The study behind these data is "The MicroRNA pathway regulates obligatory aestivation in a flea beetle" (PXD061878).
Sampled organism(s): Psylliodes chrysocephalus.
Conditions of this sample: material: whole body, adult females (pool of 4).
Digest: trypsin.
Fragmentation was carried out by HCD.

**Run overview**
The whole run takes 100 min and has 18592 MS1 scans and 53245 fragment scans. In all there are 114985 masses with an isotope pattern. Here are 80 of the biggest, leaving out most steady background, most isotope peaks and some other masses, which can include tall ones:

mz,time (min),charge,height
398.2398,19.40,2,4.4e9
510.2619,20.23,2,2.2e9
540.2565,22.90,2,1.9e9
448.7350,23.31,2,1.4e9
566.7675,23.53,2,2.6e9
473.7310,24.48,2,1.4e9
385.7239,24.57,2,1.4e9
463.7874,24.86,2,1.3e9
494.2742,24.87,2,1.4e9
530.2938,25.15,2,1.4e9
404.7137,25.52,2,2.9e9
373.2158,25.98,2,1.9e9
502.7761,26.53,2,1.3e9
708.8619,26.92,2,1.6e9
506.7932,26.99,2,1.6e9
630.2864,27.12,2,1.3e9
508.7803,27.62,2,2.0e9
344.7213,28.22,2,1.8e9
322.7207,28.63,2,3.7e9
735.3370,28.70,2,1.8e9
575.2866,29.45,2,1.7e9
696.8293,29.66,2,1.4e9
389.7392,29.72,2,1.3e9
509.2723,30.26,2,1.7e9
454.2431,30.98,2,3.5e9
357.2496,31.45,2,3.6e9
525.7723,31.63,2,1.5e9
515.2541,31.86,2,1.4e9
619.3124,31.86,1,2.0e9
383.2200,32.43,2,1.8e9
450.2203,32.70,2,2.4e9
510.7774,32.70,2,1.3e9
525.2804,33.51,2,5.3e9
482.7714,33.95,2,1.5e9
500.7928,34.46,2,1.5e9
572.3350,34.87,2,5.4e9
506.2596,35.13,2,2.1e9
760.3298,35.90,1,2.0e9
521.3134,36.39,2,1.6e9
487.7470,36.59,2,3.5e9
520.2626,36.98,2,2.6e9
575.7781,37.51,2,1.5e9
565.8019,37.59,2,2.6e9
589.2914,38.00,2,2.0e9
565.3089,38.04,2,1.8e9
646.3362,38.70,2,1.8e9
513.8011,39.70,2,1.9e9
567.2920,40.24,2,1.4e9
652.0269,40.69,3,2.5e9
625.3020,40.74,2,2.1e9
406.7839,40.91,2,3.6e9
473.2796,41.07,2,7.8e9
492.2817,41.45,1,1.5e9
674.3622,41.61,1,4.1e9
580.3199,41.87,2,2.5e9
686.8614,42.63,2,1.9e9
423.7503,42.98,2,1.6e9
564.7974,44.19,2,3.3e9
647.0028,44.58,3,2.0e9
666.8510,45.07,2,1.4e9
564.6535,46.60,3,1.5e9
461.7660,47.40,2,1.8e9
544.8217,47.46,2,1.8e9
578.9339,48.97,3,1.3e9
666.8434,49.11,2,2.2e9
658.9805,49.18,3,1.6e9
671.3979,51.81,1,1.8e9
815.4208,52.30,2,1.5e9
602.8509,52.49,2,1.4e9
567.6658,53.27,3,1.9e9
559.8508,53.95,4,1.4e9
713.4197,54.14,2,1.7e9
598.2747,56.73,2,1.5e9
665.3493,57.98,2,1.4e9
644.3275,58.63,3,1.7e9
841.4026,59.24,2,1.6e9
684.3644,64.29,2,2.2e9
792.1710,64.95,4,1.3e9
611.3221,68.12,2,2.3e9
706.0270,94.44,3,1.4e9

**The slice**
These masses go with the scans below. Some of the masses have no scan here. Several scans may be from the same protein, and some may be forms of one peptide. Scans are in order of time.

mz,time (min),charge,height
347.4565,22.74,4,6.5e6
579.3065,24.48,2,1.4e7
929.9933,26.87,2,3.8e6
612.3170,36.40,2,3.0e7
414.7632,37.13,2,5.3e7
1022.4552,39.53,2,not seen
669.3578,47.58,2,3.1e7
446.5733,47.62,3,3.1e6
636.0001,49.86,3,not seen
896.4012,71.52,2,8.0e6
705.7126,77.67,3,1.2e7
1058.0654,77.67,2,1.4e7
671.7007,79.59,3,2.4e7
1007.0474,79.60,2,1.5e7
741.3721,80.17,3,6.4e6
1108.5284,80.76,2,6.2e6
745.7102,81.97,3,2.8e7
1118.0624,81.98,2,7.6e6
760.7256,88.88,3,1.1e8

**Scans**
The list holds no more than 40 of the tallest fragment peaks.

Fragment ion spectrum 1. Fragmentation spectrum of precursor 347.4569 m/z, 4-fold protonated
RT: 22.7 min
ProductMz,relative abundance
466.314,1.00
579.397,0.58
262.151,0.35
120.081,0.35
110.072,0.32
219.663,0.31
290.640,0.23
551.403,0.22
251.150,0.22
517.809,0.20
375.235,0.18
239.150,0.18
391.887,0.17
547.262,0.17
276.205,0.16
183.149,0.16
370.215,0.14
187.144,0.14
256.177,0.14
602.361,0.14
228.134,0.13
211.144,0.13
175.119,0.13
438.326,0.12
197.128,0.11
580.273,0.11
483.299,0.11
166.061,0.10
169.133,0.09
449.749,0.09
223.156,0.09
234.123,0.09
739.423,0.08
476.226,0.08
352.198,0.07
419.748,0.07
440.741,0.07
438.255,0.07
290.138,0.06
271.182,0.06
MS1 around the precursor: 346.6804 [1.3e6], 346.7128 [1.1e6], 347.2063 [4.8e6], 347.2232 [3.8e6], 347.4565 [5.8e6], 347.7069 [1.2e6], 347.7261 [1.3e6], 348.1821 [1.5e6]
Matches:
1. TLHPVVHGGILSR at M+1 (0.99)
Fragment ions:
110.07: imm H
175.12: y1
187.14: a2
197.13: b2-H2O
228.13: int(GGI)
262.15: y2
352.20: b3
370.22: y7^2
375.24: y3
419.75: y8^2
440.74: b9-H2O^2
449.75: b9^2
517.81: y10^2
602.36: y6
739.42: y7

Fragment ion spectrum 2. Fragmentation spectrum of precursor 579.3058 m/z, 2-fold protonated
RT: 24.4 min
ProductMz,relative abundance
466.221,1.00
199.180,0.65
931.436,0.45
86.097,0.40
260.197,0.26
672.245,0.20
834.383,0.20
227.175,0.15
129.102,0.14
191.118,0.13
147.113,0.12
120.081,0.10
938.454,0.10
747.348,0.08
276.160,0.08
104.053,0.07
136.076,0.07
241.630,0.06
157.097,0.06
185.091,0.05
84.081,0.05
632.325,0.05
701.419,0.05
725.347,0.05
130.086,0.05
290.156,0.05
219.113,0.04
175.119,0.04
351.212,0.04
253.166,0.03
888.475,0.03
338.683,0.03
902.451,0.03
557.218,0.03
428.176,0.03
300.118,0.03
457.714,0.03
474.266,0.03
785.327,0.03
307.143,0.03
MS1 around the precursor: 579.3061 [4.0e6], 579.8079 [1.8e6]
Matches:
1. LIPSDQEDLK (0.99)
Fragment ions:
84.08: imm K-NH3
86.10: imm L/I
129.10: y1-H2O
130.09: y1-NH3
147.11: y1
157.10: int(PS-CO)
185.09: int(PS)
199.18: a2
227.18: b2
260.20: y2
300.12: int(PSD)
428.18: int(PSDQ)
466.22: y8^2
557.22: int(PSDQE)
632.33: y5
672.25: int(PSDQED)
747.35: y6
834.38: y7
931.44: y8

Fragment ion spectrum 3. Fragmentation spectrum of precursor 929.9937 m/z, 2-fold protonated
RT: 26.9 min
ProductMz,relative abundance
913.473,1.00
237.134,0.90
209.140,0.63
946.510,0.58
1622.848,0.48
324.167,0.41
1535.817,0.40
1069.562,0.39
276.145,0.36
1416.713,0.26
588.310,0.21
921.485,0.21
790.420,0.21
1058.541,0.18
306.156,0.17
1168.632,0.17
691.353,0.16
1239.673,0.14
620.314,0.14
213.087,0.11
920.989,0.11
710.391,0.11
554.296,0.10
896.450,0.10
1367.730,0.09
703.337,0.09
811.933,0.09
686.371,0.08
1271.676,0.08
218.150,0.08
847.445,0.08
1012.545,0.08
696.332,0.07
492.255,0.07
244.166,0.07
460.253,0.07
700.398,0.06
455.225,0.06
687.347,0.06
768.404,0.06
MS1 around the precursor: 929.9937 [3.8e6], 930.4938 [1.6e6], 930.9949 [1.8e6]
Matches:
1. HVSPAGAAVGVPLDQNQAK (0.99)
Fragment ions:
209.14: a2
218.15: y2
237.13: b2
306.16: b3-H2O
324.17: b3
460.25: y4
492.26: b5
588.31: y5
620.31: b7
691.35: b8
696.33: int(PLDQNQ)
703.34: y6
790.42: b9
811.93: y17^2
847.45: b10
896.45: y8-NH3
913.47: y8
920.99: p-H2O^2
921.49: p-NH3^2
946.51: b11
1012.55: y9
1069.56: y10
1168.63: y11
1239.67: y12
1271.68: b14
1367.73: y14
1535.82: y16
1622.85: y17

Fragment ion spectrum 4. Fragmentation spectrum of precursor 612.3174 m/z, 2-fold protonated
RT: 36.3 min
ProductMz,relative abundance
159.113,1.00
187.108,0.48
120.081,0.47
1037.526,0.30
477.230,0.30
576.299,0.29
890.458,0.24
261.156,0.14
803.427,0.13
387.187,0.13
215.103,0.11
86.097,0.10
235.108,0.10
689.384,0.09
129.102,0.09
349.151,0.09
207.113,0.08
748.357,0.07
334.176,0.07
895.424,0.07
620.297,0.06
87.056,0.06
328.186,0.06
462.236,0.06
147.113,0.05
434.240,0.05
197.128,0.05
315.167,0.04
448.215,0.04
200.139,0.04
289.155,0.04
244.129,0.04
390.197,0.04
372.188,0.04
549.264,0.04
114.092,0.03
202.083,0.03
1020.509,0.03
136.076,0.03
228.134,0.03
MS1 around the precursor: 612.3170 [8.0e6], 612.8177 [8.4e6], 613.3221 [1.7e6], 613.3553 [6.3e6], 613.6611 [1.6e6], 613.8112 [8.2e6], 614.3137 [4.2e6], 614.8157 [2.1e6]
Matches:
1. SVFSNIVSENK (0.99)
Fragment ions:
86.10: imm L/I
87.06: imm N
120.08: imm F
129.10: y1-H2O
147.11: y1
159.11: a2
187.11: b2
200.14: int(NI-CO)
202.08: int(SN)
207.11: int(FS-CO)
228.13: int(NI)
235.11: int(FS)
244.13: y2-NH3
261.16: y2
315.17: int(SNI)
334.18: b3
349.15: int(FSN)
372.19: y3-H2O
390.20: y3
448.22: int(VFSN)
462.24: int(FSNI)
477.23: y4
576.30: y5
689.38: y6
803.43: y7
890.46: y8
1020.51: y9-NH3
1037.53: y9

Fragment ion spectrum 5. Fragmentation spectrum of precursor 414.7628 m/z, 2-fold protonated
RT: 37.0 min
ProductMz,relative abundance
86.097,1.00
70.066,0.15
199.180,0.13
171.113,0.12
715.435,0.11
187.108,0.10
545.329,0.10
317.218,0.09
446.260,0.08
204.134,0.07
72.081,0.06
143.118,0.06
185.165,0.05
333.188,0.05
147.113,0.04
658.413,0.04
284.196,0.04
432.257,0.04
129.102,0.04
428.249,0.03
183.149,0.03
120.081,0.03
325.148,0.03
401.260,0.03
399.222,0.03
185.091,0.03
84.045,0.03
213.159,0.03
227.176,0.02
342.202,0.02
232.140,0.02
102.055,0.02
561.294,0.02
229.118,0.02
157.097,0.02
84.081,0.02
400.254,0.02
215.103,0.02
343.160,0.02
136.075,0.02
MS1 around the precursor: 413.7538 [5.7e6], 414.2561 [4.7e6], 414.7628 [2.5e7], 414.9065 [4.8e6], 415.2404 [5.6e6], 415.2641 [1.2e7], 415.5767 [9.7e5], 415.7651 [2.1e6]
Matches:
1. LGLVELGK (0.99)
Fragment ions:
72.08: imm V
84.05: imm E-H2O
84.08: imm K-NH3
86.10: imm L/I
102.06: imm E
129.10: y1-H2O
143.12: a2
147.11: y1
171.11: b2
185.17: int(LV-CO)
187.11: y2-NH3
204.13: y2
213.16: int(LV)
229.12: int(VE)
284.20: b3
317.22: y3
342.20: int(LVE)
399.22: int(GLVE)
428.25: y4-H2O
446.26: y4
545.33: y5
658.41: y6
715.44: y7

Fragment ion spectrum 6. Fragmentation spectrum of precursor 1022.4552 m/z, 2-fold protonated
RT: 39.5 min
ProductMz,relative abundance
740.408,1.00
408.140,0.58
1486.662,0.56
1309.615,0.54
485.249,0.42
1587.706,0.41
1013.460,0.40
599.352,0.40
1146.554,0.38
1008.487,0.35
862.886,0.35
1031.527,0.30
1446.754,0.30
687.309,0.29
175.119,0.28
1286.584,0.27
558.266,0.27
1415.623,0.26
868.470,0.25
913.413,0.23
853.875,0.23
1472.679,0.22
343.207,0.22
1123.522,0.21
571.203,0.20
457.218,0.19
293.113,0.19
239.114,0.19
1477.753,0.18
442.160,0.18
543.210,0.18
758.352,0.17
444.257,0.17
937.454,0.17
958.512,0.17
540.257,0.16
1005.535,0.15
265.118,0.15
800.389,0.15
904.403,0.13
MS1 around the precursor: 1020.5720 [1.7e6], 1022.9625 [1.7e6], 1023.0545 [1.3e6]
Matches:
1. AFTHTAEYDAHISDYFR (0.90)
Fragment ions:
175.12: y1
239.11: int(TH)
265.12: int(EY-CO)
293.11: int(EY)
408.14: int(EYD)
457.22: b4
485.25: y3
540.26: b5-H2O
558.27: b5
687.31: y5
758.35: b7
800.39: y6
853.88: y14-H2O^2
862.89: y14^2
904.40: y15-H2O^2
913.41: y15^2
937.45: y7
1008.49: y8
1013.46: p-H2O^2
1123.52: y9
1286.58: y10
1415.62: y11
1486.66: y12
1587.71: y13

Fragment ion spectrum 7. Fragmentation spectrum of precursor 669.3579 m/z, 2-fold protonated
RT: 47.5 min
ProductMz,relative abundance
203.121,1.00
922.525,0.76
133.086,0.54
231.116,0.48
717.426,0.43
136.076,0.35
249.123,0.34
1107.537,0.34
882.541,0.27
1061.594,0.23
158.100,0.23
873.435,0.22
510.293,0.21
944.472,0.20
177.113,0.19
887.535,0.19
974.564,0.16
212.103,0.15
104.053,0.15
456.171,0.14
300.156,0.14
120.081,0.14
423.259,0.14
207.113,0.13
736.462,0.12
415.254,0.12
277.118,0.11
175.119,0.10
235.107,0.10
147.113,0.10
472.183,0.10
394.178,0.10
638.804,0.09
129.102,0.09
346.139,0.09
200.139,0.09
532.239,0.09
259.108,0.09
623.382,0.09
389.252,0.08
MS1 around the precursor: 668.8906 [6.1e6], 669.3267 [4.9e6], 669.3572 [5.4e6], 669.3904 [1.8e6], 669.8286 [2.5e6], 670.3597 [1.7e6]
Matches:
1. EFSSGISQLTLR (0.99)
Fragment ions:
120.08: imm F
175.12: y1
249.12: a2
259.11: b2-H2O
277.12: b2
346.14: b3-H2O
389.25: y3
717.43: y6
887.54: y8
974.56: y9
1061.59: y10
Probably mixed in: MVYASSFEYLK, 2+, precursor 669.33. Ions: y1 147.11, b2 231.12, b3 394.18, y3 423.26, y7 873.44, y8 944.47, y9 1107.54

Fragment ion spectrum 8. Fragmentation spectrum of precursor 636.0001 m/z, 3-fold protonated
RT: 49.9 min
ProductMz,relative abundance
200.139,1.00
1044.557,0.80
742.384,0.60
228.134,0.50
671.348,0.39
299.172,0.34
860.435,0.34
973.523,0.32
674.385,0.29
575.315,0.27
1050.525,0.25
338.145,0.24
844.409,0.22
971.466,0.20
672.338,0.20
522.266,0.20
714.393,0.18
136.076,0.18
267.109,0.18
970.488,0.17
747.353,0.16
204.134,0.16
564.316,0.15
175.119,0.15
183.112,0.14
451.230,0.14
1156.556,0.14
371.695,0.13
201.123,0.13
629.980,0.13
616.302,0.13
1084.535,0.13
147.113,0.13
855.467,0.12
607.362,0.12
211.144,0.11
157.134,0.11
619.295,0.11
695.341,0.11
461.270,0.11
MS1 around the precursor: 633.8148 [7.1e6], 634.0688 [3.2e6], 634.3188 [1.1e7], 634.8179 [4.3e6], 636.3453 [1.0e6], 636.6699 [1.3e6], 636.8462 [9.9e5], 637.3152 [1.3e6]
Matches:
1. RAEISNAIDNFVNGTVGK at M+1 (0.99)
Fragment ions:
147.11: y1
204.13: y2
299.17: int(NAI)
371.70: b7^2
461.27: y5
575.32: y6
616.30: b11^2
629.98: p-NH3^3
671.35: b6
674.39: y7
714.39: a7
742.38: b7
855.47: b8
970.49: b9
1050.53: y10
1084.54: b10

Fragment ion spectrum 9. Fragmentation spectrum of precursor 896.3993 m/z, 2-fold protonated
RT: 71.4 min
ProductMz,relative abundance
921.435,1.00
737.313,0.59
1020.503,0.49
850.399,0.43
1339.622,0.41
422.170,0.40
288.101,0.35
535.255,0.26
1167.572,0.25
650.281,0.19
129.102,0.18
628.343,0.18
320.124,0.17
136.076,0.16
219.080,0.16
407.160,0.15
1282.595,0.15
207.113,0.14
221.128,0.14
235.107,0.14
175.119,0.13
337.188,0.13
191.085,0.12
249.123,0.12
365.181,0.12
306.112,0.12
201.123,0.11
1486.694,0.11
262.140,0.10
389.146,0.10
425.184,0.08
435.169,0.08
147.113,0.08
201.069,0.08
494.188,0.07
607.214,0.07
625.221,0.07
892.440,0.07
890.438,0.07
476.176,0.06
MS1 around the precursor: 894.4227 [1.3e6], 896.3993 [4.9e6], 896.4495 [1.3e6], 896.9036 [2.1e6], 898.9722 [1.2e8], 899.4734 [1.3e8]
Matches:
1. MSSFGDFVALSDIC[+57.0215]DK (0.99)
Fragment ions:
129.10: y1-H2O
147.11: y1
191.09: a2
201.07: b2-H2O
201.12: int(LS)
207.11: int(SF-CO)
219.08: b2
235.11: int(SF)
262.14: y2
288.10: b3-H2O
306.11: b3
320.12: int(FGD)
389.15: int(DIC[+57.0215])
422.17: y3
435.17: b4-H2O
535.26: y4
607.21: b6-H2O
650.28: y5
737.31: y6
850.40: y7
921.44: y8
1020.50: y9
1167.57: y10
1282.60: y11
1339.62: y12
1486.69: y13

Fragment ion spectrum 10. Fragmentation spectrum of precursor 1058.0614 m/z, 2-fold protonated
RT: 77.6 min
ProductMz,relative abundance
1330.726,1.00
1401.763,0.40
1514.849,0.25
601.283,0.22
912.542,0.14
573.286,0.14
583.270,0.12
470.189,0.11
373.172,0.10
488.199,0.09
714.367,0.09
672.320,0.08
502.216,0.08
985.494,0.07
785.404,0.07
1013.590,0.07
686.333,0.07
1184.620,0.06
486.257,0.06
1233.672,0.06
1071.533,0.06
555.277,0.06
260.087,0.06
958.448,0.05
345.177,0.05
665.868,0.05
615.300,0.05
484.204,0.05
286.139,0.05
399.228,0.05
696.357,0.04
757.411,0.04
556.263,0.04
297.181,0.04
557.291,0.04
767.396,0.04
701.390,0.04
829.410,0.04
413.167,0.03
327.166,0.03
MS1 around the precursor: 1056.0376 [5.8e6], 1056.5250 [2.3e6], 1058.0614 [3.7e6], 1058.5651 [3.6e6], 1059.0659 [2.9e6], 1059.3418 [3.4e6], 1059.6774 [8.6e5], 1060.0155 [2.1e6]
Matches:
1. EVSDGIIAPGYTPEALELLK (0.90)
Fragment ions:
260.09: int(SDG)
286.14: int(DGI)
373.17: int(SDGI)
399.23: int(DGII)
413.17: b4-H2O
470.19: b5-H2O
488.20: b5
573.29: a6
583.27: b6-H2O
601.28: b6
665.87: y12^2
696.36: b7-H2O
701.39: y13^2
714.37: b7
757.41: a8
767.40: b8-H2O
785.40: b8
912.54: y8
1013.59: y9
1233.67: y11
1330.73: y12
1401.76: y13
1514.85: y14

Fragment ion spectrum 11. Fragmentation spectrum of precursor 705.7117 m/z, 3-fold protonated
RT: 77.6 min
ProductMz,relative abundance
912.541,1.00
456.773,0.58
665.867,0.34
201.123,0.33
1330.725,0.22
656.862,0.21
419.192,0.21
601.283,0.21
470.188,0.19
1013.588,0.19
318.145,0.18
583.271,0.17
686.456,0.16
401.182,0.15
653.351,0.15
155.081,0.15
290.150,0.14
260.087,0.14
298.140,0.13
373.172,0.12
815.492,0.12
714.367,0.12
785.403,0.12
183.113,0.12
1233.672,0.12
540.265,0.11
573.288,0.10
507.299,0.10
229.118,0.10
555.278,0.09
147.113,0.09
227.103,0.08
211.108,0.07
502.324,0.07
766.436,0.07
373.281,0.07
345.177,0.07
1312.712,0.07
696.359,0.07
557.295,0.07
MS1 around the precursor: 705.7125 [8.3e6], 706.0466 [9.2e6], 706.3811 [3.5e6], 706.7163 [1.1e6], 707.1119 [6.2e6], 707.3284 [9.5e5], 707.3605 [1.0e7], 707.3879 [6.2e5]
The same neutral mass as scan 10, at another charge and at about the same time. Recurring here: scan 10's b6, b7, b8, y8, y9, y11, y12 and y12^2.
Matches:
1. EVSDGIIAPGYTPEALELLK (0.99)
Fragment ions:
147.11: y1
155.08: int(PG)
201.12: a2
211.11: b2-H2O
227.10: int(PE)
229.12: b2
260.09: int(SDG)
298.14: b3-H2O
318.15: int(PGY)
373.17: int(SDGI)
373.28: y3
419.19: int(PGYT)
456.77: y8^2
470.19: b5-H2O
502.32: y4
507.30: y9^2
540.27: int(PEALE)
573.29: a6
583.27: b6-H2O
601.28: b6
653.35: int(PEALEL)
656.86: y12-H2O^2
665.87: y12^2
696.36: b7-H2O
714.37: b7
785.40: b8
815.49: y7
912.54: y8
1013.59: y9
1233.67: y11
1312.71: y12-H2O
1330.73: y12

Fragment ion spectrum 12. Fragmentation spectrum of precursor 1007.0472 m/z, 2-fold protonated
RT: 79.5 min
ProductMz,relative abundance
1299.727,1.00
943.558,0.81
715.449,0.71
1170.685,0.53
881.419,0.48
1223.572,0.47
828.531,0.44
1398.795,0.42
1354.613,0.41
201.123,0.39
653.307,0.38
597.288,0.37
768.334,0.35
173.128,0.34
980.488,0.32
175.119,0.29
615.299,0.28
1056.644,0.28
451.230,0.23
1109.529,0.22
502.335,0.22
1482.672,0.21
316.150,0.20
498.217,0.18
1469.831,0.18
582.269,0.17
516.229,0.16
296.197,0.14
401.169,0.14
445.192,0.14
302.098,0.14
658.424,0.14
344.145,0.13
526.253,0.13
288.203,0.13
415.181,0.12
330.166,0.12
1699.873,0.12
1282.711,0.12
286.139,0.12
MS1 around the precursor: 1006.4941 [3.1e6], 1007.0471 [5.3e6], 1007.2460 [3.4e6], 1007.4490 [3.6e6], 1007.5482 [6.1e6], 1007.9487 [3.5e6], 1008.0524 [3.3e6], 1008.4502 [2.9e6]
Matches:
1. VTLDDAVENIDIGGVTLLR (0.99)
Fragment ions:
173.13: a2
175.12: y1
201.12: b2
286.14: int(DAV)
288.20: y2
296.20: b3-H2O
302.10: int(DDA)
330.17: int(TLD)
344.15: int(LDD)
401.17: int(DDAV)
415.18: int(LDDA)
445.19: int(TLDD)
502.34: y4
526.25: b5-H2O
597.29: b6-H2O
615.30: b6
658.42: y6
715.45: y7
828.53: y8
943.56: y9
1056.64: y10
1170.69: y11
1282.71: y12-NH3
1299.73: y12
1398.80: y13
1469.83: y14
1699.87: y16
Probably mixed in: SLDSEQMNEVLDAMFER, 2+, precursor 1007.45. Ions: b3 316.15, y3 451.23, y4 582.27, y5 653.31, y6 768.33, y7 881.42, y8 980.49, y9 1109.53, y10 1223.57, y11 1354.61, y12 1482.67

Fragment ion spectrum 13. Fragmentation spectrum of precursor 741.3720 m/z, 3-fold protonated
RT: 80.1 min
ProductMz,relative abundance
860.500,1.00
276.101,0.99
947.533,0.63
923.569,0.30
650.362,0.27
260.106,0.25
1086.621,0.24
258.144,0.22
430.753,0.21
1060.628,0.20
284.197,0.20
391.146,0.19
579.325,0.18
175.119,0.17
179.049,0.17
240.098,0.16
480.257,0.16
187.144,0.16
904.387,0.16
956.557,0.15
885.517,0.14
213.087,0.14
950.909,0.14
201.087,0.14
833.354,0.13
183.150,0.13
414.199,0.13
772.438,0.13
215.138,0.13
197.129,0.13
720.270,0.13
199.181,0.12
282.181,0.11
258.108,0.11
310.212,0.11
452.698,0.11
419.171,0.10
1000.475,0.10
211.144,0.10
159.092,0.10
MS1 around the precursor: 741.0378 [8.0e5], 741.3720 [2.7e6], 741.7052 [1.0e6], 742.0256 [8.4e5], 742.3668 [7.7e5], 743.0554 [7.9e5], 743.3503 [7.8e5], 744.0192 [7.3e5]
Matches:
1. VC[+57.0215]MVDDLAEQLSPLAVAYAR at M+1 (0.99)
Fragment ions:
175.12: y1
183.15: int(PL-CO)
201.09: int(AE)
211.14: int(PL)
240.10: int(EQ-H2O)
258.11: int(EQ)
260.11: b2
282.18: int(PLA)
284.20: int(LAV)
391.15: b3
430.75: y8^2
480.26: y4
579.33: y5
650.36: y6
720.27: b6
833.35: b7
860.50: y8
904.39: b8
947.53: y9

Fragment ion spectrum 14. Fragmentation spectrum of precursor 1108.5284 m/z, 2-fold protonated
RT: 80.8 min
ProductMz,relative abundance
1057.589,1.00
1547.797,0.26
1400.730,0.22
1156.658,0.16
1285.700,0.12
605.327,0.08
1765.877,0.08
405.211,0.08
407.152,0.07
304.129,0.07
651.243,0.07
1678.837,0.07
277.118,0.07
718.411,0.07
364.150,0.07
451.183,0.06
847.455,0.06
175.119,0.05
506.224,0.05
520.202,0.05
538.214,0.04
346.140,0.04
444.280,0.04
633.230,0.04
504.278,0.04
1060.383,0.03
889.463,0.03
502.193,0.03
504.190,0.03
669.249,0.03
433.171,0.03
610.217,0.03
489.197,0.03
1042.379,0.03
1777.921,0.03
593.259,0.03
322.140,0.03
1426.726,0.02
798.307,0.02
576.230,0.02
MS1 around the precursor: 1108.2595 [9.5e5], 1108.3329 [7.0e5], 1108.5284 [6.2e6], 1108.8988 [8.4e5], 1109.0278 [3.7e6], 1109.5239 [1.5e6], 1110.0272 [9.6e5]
Matches:
1. SSFESMFDEVPIELTVTER (0.99)
Fragment ions:
175.12: y1
277.12: int(FE)
304.13: b3-H2O
322.14: b3
346.14: int(SFE-H2O)
364.15: int(SFE)
405.21: y3
433.17: b4-H2O
451.18: b4
504.28: y4
520.20: b5-H2O
538.21: b5
605.33: y5
651.24: b6-H2O
669.25: b6
718.41: y6
798.31: b7-H2O
847.46: y7
1042.38: b9-H2O
1057.59: y9
1156.66: y10
1285.70: y11
1400.73: y12
1547.80: y13
1678.84: y14
1765.88: y15

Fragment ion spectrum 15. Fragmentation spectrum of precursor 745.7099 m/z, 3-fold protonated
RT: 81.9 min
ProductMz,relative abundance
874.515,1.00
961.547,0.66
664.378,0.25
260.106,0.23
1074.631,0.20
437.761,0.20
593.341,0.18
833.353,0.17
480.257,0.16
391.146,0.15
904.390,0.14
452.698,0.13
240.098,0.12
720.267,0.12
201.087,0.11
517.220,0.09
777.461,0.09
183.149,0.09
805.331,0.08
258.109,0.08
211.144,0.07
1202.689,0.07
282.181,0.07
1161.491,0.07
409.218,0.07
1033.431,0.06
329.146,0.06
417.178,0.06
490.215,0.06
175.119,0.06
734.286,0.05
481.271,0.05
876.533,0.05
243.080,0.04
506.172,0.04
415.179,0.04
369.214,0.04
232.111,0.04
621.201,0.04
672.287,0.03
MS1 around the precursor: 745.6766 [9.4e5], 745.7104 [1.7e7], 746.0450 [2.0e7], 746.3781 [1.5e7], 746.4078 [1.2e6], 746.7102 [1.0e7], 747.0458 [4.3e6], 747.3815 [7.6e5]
Matches: no peptide assigned

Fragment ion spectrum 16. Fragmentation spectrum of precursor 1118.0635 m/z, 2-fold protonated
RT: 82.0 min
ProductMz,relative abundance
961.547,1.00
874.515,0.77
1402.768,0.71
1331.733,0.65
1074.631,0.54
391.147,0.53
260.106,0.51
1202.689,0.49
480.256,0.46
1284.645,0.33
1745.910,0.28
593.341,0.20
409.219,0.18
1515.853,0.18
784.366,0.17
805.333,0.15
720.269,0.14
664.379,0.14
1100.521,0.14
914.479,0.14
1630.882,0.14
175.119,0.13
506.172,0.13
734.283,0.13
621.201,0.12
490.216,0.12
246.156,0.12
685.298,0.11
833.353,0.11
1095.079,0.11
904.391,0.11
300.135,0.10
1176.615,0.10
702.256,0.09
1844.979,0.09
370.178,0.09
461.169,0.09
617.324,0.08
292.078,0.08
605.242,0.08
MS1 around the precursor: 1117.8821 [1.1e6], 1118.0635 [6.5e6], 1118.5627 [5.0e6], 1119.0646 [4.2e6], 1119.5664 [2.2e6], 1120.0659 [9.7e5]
Matches: no confident match

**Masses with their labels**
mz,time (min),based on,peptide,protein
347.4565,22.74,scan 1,TLHPVVHGGILSR at M+1,Bifunctional purine biosynthesis protein ATIC (A0A9P0CFK2)
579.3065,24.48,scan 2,LIPSDQEDLK,Bifunctional purine biosynthesis protein ATIC (A0A9P0CFK2)
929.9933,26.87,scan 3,HVSPAGAAVGVPLDQNQAK,Bifunctional purine biosynthesis protein ATIC (A0A9P0CFK2)
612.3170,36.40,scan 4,SVFSNIVSENK,Bifunctional purine biosynthesis protein ATIC (A0A9P0CFK2)
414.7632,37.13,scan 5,LGLVELGK,Bifunctional purine biosynthesis protein ATIC (A0A9P0CFK2)
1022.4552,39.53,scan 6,AFTHTAEYDAHISDYFR,Bifunctional purine biosynthesis protein ATIC (A0A9P0CFK2)
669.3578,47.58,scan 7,EFSSGISQLTLR,Bifunctional purine biosynthesis protein ATIC (A0A9P0CFK2)
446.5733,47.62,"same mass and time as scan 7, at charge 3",EFSSGISQLTLR,Bifunctional purine biosynthesis protein ATIC (A0A9P0CFK2)
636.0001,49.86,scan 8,RAEISNAIDNFVNGTVGK at M+1,Bifunctional purine biosynthesis protein ATIC (A0A9P0CFK2)
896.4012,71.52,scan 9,MSSFGDFVALSDIC[+57.0215]DK,Bifunctional purine biosynthesis protein ATIC (A0A9P0CFK2)
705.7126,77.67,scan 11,EVSDGIIAPGYTPEALELLK,Bifunctional purine biosynthesis protein ATIC (A0A9P0CFK2)
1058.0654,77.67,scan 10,EVSDGIIAPGYTPEALELLK,Bifunctional purine biosynthesis protein ATIC (A0A9P0CFK2)
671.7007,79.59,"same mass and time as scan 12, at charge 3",VTLDDAVENIDIGGVTLLR,Bifunctional purine biosynthesis protein ATIC (A0A9P0CFK2)
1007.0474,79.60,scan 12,VTLDDAVENIDIGGVTLLR,Bifunctional purine biosynthesis protein ATIC (A0A9P0CFK2)
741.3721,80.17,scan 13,VC[+57.0215]MVDDLAEQLSPLAVAYAR at M+1,Bifunctional purine biosynthesis protein ATIC (A0A9P0CFK2)
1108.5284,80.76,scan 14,SSFESMFDEVPIELTVTER,Bifunctional purine biosynthesis protein ATIC (A0A9P0CFK2)
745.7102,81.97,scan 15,unlabelled,-
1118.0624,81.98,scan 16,unlabelled,-
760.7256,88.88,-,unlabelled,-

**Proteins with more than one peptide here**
- Scans 1, 2, 3, 4, 5, 6, 7, 8, 9, 10, 11, 12, 13 and 14: 13 peptides of Bifunctional purine biosynthesis protein ATIC (PSYICH_LOCUS1701, A0A9P0CFK2). These scans cover residues 17-24, 69-91, 117-135, 180-196, 198-209, 269-307, 314-329, 338-357, 400-410, 486-503 and 508-526 of its 594 residues.